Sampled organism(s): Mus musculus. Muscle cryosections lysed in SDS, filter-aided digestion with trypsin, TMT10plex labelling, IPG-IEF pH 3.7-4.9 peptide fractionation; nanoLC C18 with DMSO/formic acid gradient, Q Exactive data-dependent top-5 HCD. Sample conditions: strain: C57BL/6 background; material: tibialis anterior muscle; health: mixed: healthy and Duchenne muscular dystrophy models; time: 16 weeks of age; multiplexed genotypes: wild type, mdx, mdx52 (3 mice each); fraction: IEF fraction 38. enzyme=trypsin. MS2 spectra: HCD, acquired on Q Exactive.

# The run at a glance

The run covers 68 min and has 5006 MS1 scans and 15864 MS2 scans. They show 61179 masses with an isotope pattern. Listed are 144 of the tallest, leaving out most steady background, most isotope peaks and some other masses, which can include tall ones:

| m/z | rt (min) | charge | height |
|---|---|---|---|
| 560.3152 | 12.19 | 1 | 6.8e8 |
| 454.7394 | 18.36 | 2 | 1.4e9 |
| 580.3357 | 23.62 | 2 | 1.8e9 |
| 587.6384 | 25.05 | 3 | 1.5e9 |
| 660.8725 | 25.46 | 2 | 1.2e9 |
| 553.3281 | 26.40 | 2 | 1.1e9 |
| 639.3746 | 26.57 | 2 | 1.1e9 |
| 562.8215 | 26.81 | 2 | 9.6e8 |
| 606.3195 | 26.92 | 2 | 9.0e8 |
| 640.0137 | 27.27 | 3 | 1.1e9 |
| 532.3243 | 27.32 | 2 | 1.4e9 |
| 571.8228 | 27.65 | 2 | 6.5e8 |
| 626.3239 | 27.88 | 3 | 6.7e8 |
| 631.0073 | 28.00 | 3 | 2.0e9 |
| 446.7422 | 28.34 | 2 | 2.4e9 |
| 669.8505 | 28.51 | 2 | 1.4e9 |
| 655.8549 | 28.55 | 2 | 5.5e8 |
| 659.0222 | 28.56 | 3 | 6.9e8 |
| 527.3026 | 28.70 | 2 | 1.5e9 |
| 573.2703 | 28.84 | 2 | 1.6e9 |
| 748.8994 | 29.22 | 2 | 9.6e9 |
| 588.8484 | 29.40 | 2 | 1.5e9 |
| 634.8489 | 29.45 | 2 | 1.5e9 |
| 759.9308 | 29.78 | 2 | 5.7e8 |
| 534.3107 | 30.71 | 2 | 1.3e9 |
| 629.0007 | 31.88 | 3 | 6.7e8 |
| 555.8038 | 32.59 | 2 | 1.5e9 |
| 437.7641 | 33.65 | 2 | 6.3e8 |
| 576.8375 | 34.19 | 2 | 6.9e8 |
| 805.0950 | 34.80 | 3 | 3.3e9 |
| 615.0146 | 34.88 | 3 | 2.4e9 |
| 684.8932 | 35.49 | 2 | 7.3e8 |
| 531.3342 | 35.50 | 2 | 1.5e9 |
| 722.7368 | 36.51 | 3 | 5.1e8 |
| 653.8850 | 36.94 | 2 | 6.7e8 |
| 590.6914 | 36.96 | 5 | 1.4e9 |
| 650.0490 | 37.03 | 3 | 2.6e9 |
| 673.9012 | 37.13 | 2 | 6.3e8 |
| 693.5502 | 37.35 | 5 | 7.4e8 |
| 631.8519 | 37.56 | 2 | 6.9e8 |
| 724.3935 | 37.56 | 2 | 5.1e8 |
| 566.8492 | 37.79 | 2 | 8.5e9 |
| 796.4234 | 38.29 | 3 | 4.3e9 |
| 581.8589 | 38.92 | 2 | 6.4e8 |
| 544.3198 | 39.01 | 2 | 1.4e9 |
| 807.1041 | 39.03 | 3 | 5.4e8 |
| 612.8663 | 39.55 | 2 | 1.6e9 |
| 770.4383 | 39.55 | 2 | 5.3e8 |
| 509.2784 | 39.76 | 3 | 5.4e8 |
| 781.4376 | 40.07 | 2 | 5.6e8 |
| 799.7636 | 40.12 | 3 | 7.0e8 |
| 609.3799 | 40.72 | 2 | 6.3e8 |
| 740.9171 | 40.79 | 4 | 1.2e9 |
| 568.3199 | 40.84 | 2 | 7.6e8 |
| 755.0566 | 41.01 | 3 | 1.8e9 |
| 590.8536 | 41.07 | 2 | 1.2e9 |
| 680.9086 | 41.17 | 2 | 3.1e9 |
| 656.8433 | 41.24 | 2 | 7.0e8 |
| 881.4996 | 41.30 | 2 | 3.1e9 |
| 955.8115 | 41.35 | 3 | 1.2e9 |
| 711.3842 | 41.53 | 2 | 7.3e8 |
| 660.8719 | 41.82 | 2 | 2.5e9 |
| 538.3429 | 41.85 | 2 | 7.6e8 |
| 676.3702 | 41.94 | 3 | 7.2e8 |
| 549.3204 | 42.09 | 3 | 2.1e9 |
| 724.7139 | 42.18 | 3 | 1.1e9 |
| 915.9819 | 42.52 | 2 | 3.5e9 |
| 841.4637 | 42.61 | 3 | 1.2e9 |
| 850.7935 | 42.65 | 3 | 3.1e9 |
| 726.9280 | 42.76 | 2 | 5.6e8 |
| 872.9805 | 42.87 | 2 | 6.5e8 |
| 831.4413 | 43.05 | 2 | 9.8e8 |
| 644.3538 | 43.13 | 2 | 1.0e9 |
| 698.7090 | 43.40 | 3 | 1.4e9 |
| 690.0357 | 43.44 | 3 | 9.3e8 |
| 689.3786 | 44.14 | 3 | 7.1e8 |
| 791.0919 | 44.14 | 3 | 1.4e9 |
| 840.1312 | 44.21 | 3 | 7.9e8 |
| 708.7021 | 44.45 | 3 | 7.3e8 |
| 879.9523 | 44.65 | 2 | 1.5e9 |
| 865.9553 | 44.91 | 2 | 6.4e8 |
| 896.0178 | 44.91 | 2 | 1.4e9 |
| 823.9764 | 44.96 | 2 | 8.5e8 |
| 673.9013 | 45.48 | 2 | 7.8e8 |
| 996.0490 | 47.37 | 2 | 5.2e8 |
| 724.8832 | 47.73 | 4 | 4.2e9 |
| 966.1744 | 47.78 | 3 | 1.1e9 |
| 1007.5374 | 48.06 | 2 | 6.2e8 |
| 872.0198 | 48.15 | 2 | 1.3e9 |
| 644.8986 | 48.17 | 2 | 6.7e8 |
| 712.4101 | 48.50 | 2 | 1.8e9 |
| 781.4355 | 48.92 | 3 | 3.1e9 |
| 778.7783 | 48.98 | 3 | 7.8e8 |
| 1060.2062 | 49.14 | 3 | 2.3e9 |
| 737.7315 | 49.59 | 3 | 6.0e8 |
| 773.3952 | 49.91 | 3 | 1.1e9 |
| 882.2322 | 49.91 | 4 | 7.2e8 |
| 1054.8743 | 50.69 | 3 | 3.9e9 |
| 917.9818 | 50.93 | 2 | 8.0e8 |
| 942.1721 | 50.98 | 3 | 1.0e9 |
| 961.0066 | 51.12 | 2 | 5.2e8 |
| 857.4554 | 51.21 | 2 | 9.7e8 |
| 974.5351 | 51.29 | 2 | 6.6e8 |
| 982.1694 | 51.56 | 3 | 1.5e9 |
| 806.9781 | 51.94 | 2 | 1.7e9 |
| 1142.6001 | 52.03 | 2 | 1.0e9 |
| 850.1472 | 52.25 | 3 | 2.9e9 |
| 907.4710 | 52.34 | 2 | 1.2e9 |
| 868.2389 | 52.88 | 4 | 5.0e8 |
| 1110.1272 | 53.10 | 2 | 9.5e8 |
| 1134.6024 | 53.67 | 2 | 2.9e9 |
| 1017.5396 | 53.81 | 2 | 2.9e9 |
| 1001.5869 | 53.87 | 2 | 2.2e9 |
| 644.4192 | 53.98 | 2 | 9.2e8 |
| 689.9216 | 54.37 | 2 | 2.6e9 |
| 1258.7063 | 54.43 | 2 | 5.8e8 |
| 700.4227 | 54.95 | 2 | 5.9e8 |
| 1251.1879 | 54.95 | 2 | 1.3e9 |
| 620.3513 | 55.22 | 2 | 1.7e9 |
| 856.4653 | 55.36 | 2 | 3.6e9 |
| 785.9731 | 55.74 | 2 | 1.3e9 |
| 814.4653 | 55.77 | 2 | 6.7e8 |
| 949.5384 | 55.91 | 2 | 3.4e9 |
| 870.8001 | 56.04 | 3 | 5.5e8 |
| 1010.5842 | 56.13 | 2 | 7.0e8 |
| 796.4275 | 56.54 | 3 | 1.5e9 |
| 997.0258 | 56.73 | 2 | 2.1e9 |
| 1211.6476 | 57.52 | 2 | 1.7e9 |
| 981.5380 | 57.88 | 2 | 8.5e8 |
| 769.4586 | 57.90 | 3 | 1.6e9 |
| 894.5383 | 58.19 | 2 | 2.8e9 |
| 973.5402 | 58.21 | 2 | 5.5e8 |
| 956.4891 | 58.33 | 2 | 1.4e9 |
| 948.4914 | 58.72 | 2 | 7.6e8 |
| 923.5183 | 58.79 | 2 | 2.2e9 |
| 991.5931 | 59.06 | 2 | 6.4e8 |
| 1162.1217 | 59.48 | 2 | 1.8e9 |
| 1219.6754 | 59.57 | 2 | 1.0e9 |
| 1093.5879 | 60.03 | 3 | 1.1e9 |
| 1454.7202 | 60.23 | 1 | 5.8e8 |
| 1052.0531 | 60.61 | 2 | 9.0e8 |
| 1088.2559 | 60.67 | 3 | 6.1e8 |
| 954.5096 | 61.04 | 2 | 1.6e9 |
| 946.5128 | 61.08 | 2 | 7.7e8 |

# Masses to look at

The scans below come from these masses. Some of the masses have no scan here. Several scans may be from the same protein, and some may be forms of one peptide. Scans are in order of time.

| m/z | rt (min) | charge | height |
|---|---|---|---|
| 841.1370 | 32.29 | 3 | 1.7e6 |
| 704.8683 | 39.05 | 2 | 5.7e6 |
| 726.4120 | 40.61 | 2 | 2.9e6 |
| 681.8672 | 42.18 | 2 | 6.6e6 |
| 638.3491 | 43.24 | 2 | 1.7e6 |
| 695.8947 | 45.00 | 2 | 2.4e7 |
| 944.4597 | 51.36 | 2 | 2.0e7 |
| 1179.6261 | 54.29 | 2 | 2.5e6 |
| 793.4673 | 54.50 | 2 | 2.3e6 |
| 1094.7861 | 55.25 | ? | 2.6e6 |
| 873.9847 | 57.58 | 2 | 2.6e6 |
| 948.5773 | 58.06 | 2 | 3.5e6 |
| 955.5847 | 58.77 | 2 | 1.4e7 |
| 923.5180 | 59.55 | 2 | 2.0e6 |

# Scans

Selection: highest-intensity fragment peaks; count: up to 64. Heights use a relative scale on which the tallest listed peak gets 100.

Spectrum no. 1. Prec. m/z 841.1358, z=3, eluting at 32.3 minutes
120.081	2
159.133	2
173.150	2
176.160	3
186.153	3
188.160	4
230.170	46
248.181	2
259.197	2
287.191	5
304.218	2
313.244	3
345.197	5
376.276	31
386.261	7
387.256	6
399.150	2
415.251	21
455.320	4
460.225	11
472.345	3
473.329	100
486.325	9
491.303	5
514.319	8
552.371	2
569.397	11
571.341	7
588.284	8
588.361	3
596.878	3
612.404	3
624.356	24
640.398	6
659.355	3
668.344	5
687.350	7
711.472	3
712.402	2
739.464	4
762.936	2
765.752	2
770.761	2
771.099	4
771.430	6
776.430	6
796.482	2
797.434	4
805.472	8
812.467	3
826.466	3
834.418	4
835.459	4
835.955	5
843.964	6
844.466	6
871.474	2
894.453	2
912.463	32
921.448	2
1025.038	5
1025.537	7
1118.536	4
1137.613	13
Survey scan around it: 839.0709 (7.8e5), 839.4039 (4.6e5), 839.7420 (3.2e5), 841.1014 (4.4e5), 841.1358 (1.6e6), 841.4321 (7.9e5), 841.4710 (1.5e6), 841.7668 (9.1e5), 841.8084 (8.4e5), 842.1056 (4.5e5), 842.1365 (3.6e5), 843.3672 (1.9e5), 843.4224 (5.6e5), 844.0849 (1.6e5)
Assignments:
y1 +K[TMT6plex]: 376.276
y2 +P: 473.329
y3 +D: 588.361
y6 +GPE: 871.474
y11^2+: 805.472
b1 +[TMT6plex]-G: 287.191
b2 +Q: 415.251
b3 +V: 514.319
b4 +G: 571.341
b6 +PE: 797.434
b7 +D: 912.463
b10^2+ +PK[TMT6plex]G: 712.402
b11^2+ +Q: 776.430
b16^2+: 1025.038
y2-H2O: 455.320
y9-H2O: 1137.613
b7-H2O: 894.453
a1: 259.197
a2: 387.256
a3: 486.325
p-NH3^3+: 835.459
int. GPED: 399.150
int. PK[TMT6plex]GQ: 640.398
int. PK[TMT6plex]GQV: 739.464
intact tag: 230.170
b16^2+ iso1: 1025.537
Proposed peptide: [TMT6plex]-GQVGPEDPK[TMT6plex]GQVGPEDPK[TMT6plex] (near certain)
From: Opioid growth factor receptor (Ogfr, Q99PG2)

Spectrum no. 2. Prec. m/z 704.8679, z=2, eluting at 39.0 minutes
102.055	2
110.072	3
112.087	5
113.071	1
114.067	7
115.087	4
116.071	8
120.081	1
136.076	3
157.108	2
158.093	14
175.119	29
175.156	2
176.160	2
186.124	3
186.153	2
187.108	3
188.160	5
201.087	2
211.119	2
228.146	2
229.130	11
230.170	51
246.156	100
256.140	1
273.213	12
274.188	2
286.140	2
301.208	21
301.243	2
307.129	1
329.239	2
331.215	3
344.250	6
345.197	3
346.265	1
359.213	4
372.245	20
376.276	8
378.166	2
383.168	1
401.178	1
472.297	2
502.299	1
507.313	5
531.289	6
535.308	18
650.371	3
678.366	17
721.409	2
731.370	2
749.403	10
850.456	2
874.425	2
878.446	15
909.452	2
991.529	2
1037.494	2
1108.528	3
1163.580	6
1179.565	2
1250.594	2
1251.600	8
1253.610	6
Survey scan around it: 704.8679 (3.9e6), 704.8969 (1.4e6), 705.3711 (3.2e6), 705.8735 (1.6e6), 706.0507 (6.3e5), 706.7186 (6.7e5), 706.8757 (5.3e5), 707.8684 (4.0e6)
Assignments:
y1 +R: 175.119
y2 +A: 246.156
y5 +LGD: 531.289
y7 +AE: 731.370
y8 +E[Methyl]: 874.425
y9 +Y: 1037.494
y10 +A: 1108.528
b1 +[TMT6plex]-A: 301.208
b2 +A: 372.245
b3 +Y: 535.308
b4 +E[Methyl]: 678.366
b5 +A: 749.403
b6 +E: 878.446
b7 +L: 991.529
b9 +GD: 1163.580
y1-H2O: 157.108
y1-NH3: 158.093
y2-H2O: 228.146
y2-NH3: 229.130
y4-NH3: 401.178
a1: 273.213
a2: 344.250
a3: 507.313
a4: 650.371
a5: 721.409
a6: 850.456
int. AE: 201.087
int. LGD: 286.140
int. YE[Methyl]: 307.129
int. AYE[Methyl]: 378.166
Imm-E: 102.055
Imm-R-NH3: 112.087
Imm-Y: 136.076
intact tag: 230.170
Proposed peptide: [TMT6plex]-AAYE[Methyl]AELGDAR (very likely)
From: Prelamin-A/C (Lmna, P48678)

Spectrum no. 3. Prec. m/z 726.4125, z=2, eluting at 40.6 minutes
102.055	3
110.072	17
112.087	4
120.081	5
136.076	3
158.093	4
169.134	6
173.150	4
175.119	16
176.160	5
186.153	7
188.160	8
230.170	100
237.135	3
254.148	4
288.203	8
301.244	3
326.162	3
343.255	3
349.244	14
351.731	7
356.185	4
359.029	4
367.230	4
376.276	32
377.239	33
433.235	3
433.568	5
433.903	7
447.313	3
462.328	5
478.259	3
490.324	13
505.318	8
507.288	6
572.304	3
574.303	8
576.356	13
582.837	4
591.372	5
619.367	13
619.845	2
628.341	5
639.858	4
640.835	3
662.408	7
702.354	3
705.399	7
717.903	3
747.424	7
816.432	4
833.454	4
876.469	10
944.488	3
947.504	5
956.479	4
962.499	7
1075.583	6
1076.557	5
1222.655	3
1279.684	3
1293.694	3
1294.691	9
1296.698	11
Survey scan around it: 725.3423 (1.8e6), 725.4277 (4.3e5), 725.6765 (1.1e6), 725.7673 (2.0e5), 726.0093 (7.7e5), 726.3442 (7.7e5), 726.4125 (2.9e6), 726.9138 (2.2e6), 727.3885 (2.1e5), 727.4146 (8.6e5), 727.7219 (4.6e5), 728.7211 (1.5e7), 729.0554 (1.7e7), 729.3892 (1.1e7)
Assignments: nothing assigned
Proposed peptide: unknown

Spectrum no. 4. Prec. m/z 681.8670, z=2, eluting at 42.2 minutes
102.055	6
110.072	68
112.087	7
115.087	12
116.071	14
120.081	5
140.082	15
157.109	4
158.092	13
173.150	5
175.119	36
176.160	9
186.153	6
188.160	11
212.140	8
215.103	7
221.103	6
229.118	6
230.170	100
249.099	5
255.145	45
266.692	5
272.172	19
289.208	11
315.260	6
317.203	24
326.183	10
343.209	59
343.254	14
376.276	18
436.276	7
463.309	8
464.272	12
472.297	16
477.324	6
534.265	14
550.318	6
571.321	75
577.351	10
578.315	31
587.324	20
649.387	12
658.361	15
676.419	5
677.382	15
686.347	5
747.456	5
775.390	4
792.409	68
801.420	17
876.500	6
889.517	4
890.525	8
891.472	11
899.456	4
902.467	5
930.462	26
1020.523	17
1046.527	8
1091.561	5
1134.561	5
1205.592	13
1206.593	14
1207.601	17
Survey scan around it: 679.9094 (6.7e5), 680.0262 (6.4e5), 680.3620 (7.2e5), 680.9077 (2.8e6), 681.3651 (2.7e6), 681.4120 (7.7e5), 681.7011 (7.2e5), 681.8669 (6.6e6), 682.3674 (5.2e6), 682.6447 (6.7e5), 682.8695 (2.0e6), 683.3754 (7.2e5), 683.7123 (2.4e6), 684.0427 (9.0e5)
Assignments:
y1 +R: 175.119
y2 +P: 272.172
y3 +A: 343.209
y5 +VE: 571.321
y6 +D: 686.347
y8 +NV: 899.456
y9 +F: 1046.527
b1 +[TMT6plex]-S: 317.203
b2 +F: 464.272
b3 +N: 578.315
b4 +V: 677.382
b5 +D: 792.409
b6 +V: 891.472
b7 +E: 1020.523
b8 +A: 1091.561
y1-H2O: 157.109
y1-NH3: 158.092
y2-NH3: 255.145
y3-NH3: 326.183
b5-NH3: 775.390
a1: 289.208
a2: 436.276
a3: 550.318
a4: 649.387
int. VD: 215.103
int. VE: 229.118
Imm-E: 102.055
Imm-R-NH3: 112.087
Imm-F: 120.081
intact tag: 230.170
Proposed peptide: [TMT6plex]-SFNVDVEAPR (near certain)
From: Myosin-binding protein C, fast-type (Mybpc2, Q5XKE0)

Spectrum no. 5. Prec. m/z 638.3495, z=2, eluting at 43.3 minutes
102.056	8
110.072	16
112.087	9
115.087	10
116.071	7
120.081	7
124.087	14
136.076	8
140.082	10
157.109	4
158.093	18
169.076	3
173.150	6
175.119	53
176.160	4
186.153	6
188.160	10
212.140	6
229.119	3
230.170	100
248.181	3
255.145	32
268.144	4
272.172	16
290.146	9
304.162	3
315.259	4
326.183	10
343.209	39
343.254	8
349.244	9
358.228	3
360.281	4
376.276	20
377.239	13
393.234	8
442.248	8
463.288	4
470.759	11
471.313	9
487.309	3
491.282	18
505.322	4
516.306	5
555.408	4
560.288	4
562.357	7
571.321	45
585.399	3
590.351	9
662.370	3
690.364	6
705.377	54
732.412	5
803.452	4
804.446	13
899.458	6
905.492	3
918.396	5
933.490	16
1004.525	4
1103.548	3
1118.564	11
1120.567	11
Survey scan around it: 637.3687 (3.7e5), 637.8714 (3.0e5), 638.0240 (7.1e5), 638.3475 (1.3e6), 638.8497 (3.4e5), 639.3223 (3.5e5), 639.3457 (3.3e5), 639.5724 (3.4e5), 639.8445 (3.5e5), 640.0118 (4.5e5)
Compared with scan 4, the neutral mass is about 87.03 Da lighter. Shared peaks include scan 4's y1, y2, y3, y5 and y8. Shifted by that mass: scan 4's b2 to 377.239 (b1 here), b3 to 491.282 (b2 here), b4 to 590.351 (b3 here), b5 to 705.377 (b4 here), b6 to 804.446 (b5 here).
Assignments:
y1 +R: 175.119
y2 +P: 272.172
y3 +A: 343.209
y5 +VE: 571.321
y8 +NVD: 899.458
b1 +[TMT6plex]-F: 377.239
b2 +N: 491.282
b3 +V: 590.351
b4 +D: 705.377
b5 +V: 804.446
b6 +E: 933.490
b7 +A: 1004.525
y1-H2O: 157.109
y1-NH3: 158.093
y2-NH3: 255.145
y3-NH3: 326.183
a1: 349.244
a2: 463.288
a3: 562.357
a6: 905.492
int. VE: 229.119
Imm-E: 102.056
Imm-R-NH3: 112.087
Imm-F: 120.081
intact tag: 230.170
Proposed peptide: [TMT6plex]-FNVDVEAPR (near certain)
From: Myosin-binding protein C, fast-type (Mybpc2, Q5XKE0)

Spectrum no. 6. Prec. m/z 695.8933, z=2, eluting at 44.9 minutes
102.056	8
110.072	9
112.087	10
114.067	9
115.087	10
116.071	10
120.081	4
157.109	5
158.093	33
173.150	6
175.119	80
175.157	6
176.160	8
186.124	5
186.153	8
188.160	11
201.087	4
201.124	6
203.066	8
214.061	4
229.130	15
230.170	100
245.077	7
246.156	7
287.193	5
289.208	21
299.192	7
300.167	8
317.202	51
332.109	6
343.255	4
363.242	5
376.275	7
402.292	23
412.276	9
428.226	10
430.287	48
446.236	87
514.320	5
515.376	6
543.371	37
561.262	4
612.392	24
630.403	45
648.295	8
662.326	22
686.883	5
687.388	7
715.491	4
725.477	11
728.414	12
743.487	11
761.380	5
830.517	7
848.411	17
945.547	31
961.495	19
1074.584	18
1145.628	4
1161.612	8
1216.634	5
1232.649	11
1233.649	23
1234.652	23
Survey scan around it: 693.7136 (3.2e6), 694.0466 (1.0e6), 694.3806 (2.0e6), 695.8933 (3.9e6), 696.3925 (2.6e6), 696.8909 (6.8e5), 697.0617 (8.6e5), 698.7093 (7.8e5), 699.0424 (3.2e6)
Assignments:
y1 +R: 175.119
y2 +A: 246.156
y4 +EA: 446.236
y5 +D: 561.262
y6 +S: 648.295
y7 +I: 761.380
y8 +S: 848.411
y9 +L: 961.495
b1 +[TMT6plex]-S: 317.202
b2 +I: 430.287
b3 +L: 543.371
b4 +S: 630.403
b5 +I: 743.487
b6 +S: 830.517
b7 +D: 945.547
b8 +E: 1074.584
b9 +A: 1145.628
y1-H2O: 157.109
y1-NH3: 158.093
y2-NH3: 229.130
y3-NH3: 300.167
y4-H2O: 428.226
b2-H2O: 412.276
b4-H2O: 612.392
b5-H2O: 725.477
a1: 289.208
a2: 402.292
a3: 515.376
a5: 715.491
p-H2O^2+: 686.883
int. EA: 201.087
int. LS: 201.124
int. SD: 203.066
int. DE: 245.077
int. SDE: 332.109
Imm-E: 102.056
Imm-R-NH3: 112.087
intact tag: 230.170
p-H2O^2+ iso1: 687.388
Proposed peptide: [TMT6plex]-SILSISDEAAR (near certain)
From: Cysteine--tRNA ligase, cytoplasmic (Cars1, Q9ER72)

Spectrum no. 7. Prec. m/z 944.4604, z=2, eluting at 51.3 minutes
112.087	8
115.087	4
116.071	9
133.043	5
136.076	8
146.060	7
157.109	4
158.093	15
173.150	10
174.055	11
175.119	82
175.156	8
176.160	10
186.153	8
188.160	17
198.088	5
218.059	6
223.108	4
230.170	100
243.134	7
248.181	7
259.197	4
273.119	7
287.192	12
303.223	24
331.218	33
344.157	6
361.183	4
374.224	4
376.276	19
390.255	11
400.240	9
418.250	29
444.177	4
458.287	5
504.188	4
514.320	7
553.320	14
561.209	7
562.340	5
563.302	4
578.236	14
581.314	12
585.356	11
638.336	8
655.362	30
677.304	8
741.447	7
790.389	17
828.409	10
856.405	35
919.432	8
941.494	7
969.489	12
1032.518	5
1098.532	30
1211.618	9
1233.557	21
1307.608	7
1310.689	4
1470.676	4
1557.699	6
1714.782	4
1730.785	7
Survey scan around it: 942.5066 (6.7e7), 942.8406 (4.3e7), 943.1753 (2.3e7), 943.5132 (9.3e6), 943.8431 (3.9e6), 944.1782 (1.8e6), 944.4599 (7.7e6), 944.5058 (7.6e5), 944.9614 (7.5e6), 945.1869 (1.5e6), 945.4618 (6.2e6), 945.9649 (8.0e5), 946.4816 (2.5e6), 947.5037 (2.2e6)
Assignments:
y1 +R: 175.119
y3 +AD: 361.183
y5 +GC[Carbamidomethyl]: 578.236
y6 +V: 677.304
y7 +I: 790.389
y8 +E: 919.432
y9 +I: 1032.518
y11 +GW[Dioxidation]: 1307.608
y12 +Y: 1470.676
y13 +S: 1557.699
b1 +[TMT6plex]-T: 331.218
b2 +S: 418.250
b3 +Y: 581.314
b4 +G: 638.336
b5 +W[Dioxidation]: 856.405
b6 +I: 969.489
b7 +E: 1098.532
b8 +I: 1211.618
b9 +V: 1310.689
y1-H2O: 157.109
y1-NH3: 158.093
y2-NH3: 273.119
y3-NH3: 344.157
y4-NH3: 504.188
y5-NH3: 561.209
y10-NH3: 1233.557
b2-H2O: 400.240
b3-H2O: 563.302
a1: 303.223
a2: 390.255
a3: 553.320
a5: 828.409
a6: 941.494
int. GC[Carbamidomethyl]: 218.059
int. IE: 243.134
Imm-R-NH3: 112.087
Imm-C(cam): 133.043
Imm-Y: 136.076
intact tag: 230.170
Proposed peptide: [TMT6plex]-TSYGW[Dioxidation]IEIVGC[Carbamidomethyl]ADR (very likely)
From: Glycine--tRNA ligase (Gars1, Q9CZD3)

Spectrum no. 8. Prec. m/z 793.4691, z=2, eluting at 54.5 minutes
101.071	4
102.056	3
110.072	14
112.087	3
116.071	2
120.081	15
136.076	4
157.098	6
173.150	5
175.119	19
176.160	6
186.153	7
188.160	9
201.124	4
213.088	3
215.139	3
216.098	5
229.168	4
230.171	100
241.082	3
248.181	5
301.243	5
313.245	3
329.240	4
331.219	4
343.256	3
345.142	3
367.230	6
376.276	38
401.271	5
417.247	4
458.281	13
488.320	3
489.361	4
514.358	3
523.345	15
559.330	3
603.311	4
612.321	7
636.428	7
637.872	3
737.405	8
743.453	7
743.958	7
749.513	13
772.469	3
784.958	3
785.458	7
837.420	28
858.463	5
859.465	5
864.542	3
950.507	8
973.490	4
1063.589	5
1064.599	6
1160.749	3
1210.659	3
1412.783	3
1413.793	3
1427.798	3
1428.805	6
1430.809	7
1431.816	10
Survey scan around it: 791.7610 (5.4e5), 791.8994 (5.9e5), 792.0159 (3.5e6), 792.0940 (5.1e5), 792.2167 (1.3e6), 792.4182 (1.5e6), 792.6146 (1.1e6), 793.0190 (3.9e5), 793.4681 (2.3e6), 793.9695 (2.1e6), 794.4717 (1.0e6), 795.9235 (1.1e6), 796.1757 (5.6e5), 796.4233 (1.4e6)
Assignments:
y1 +K[TMT6plex]: 376.276
y2 +F: 523.345
y3 +L: 636.428
y4 +L: 749.513
y5 +D: 864.542
b1 +[TMT6plex]-K[Succinyl]: 458.281
b2 +T: 559.330
b4 +YD: 837.420
b5 +L: 950.507
b6 +L: 1063.589
b7 +F: 1210.659
p-NH3^2+: 784.958
Imm-F: 120.081
Imm-Y: 136.076
intact tag: 230.171
b6 iso1: 1064.599
Proposed peptide: [TMT6plex]-K[Succinyl]TYDLLFK[TMT6plex] (very likely)
From: Ras-related protein Rab-10 (Rab10, P61027)

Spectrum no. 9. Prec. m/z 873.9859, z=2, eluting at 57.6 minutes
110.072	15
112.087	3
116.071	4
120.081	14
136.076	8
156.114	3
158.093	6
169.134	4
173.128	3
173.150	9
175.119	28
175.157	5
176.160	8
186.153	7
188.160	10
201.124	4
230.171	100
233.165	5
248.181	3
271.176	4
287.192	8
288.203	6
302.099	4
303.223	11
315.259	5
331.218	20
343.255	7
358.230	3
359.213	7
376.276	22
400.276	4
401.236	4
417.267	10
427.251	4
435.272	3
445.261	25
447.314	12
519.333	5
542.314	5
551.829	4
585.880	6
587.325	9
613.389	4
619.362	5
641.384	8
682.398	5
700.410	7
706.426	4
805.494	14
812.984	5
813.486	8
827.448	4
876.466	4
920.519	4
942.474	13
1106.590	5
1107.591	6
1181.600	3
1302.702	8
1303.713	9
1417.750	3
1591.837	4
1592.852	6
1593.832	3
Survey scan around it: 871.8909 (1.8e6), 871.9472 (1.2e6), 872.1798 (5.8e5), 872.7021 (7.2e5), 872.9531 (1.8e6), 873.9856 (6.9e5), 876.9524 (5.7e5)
Assignments:
y1 +R: 175.119
y2 +L: 288.203
y3 +F: 435.272
y6 +ASI: 706.426
y7 +V: 805.494
y8 +D: 920.519
y10 +GE: 1106.590
y12 +PV: 1302.702
b1 +[TMT6plex]-T: 331.218
b2 +N: 445.261
b3 +P: 542.314
b4 +V: 641.384
b6 +GE: 827.448
b7 +D: 942.474
y1-NH3: 158.093
y2-NH3: 271.176
b2-H2O: 427.251
b10-H2O: 1181.600
a1: 303.223
a2: 417.267
a4: 613.389
int. GED: 302.099
Imm-R-NH3: 112.087
Imm-F: 120.081
intact tag: 230.171
y10 iso1: 1107.591
y12 iso1: 1303.713
Proposed peptide: [TMT6plex]-TNPVGEDVASIFLR (near certain)
From: Myosin-binding protein C, fast-type (Mybpc2, Q5XKE0)

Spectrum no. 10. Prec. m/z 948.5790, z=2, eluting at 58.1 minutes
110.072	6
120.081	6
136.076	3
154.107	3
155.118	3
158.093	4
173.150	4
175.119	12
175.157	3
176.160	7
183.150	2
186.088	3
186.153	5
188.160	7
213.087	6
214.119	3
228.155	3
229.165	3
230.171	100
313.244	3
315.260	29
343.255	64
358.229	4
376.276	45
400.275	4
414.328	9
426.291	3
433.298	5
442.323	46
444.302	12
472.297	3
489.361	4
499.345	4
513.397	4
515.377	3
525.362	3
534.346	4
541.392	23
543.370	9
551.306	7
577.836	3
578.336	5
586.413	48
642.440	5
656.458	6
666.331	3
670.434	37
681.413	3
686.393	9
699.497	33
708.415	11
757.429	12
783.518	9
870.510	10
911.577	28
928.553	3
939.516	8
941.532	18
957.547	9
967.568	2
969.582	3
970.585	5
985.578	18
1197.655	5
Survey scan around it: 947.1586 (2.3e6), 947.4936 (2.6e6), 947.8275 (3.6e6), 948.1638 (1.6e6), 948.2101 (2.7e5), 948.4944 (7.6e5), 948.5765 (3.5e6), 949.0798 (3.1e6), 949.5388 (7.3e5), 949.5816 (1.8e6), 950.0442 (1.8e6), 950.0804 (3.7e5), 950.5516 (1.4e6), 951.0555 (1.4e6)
Assignments:
y1 +K[TMT6plex]: 376.276
y2 +L: 489.361
y3 +P: 586.413
y4 +L: 699.497
y6 +PD: 911.577
b1 +[TMT6plex]-L: 343.255
b2 +V: 442.323
b3 +V: 541.392
b4 +E: 670.434
b5 +I: 783.518
b7 +SD: 985.578
b9 +PD: 1197.655
b7-H2O: 967.568
a1: 315.260
a2: 414.328
a3: 513.397
a4: 642.440
int. DP: 213.087
intact tag: 230.171
Proposed peptide: [TMT6plex]-LVVEISDPDLPLK[TMT6plex] (near certain)
From: Myosin-binding protein C, fast-type (Mybpc2, Q5XKE0)

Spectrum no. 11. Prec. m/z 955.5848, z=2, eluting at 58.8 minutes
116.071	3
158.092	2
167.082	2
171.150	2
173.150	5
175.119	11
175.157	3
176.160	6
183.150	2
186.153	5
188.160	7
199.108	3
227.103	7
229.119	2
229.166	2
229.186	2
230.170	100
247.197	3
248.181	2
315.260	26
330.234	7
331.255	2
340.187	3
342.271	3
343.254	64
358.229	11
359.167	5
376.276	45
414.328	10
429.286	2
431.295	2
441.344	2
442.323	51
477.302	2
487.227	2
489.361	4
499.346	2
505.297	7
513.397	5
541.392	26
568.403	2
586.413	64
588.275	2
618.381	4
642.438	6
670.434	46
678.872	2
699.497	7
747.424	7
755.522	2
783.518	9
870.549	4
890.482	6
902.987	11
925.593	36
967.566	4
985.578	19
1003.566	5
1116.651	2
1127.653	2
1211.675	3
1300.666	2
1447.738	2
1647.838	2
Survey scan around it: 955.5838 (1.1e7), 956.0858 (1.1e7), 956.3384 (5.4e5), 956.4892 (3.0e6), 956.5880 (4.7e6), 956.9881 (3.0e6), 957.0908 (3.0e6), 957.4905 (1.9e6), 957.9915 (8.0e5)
Assignments: nothing assigned
Proposed peptide: not identified

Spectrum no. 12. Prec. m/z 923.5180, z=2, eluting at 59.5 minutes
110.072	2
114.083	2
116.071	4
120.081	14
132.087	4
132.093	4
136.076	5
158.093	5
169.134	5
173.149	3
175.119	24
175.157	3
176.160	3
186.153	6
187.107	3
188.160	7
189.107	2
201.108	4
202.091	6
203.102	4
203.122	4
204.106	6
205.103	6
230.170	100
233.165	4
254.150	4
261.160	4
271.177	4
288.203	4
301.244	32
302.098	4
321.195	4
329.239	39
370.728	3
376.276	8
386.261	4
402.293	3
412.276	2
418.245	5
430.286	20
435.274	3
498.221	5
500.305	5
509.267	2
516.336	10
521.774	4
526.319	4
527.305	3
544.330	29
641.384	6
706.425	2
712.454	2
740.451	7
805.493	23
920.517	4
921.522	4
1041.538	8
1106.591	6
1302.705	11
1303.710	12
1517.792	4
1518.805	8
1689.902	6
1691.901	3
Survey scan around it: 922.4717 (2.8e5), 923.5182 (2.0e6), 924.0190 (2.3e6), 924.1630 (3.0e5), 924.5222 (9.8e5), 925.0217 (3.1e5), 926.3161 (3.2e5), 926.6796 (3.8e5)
Compared with scan 9, this peptide measures about 99.06 Da heavier. Shared peaks include that scan's y1, y2, y3, y6, y7, y8, y10 and y12. Moved by the same mass: scan 9's b1 to 430.286 (b2 here), b2 to 544.330 (b3 here), b3 to 641.384 (b4 here), b4 to 740.451 (b5 here), b7 to 1041.538 (b8 here).
Assignments:
y1 +R: 175.119
y2 +L: 288.203
y3 +F: 435.274
y6 +ASI: 706.425
y7 +V: 805.493
y8 +D: 920.517
y10 +GE: 1106.591
y12 +PV: 1302.705
y14 +TN: 1517.792
b1 +[TMT6plex]-V: 329.239
b2 +T: 430.286
b3 +N: 544.330
b4 +P: 641.384
b5 +V: 740.451
b8 +GED: 1041.538
y1-NH3: 158.093
y2-NH3: 271.177
y3-NH3: 418.245
b2-H2O: 412.276
b3-H2O: 526.319
b3-NH3: 527.305
a1: 301.244
a2: 402.293
a3: 516.336
a5: 712.454
int. IF-CO: 233.165
int. PVG: 254.150
int. IF: 261.160
int. GED: 302.098
int. PVGED: 498.221
Imm-F: 120.081
intact tag: 230.170
y8 iso1: 921.522
y12 iso1: 1303.710
Proposed peptide: [TMT6plex]-VTNPVGEDVASIFLR (near certain)
From: Myosin-binding protein C, fast-type (Mybpc2, Q5XKE0)

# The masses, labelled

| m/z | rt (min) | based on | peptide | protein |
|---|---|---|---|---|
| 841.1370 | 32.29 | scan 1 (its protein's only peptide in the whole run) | [TMT6plex]-GQVGPEDPK[TMT6plex]GQVGPEDPK[TMT6plex] | Ogfr (rests on one peptide) |
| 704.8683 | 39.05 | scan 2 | [TMT6plex]-AAYE[Methyl]AELGDAR | Lmna |
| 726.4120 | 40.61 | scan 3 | unlabelled | - |
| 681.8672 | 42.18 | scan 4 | [TMT6plex]-SFNVDVEAPR | Mybpc2 |
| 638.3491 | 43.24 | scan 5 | [TMT6plex]-FNVDVEAPR | Mybpc2 |
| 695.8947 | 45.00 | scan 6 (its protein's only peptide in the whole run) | [TMT6plex]-SILSISDEAAR | Cars1 (rests on one peptide) |
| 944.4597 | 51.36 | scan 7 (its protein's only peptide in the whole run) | [TMT6plex]-TSYGW[Dioxidation]IEIVGC[Carbamidomethyl]ADR | Gars1 (rests on one peptide) |
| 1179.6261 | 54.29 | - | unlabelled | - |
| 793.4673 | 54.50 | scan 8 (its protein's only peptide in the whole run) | [TMT6plex]-K[Succinyl]TYDLLFK[TMT6plex] | Rab10 (rests on one peptide) |
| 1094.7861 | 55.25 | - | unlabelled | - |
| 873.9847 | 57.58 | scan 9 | [TMT6plex]-TNPVGEDVASIFLR | Mybpc2 |
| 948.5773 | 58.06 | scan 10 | [TMT6plex]-LVVEISDPDLPLK[TMT6plex] | Mybpc2 |
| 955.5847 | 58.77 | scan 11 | unlabelled | - |
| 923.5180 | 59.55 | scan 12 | [TMT6plex]-VTNPVGEDVASIFLR | Mybpc2 |

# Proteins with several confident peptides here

- Scans 4, 5, 9, 10 and 12: 5 peptides of Myosin-binding protein C, fast-type (Mybpc2, Q5XKE0). These scans cover residues 144-153, 271-283 and 615-629 of its 1136 residues.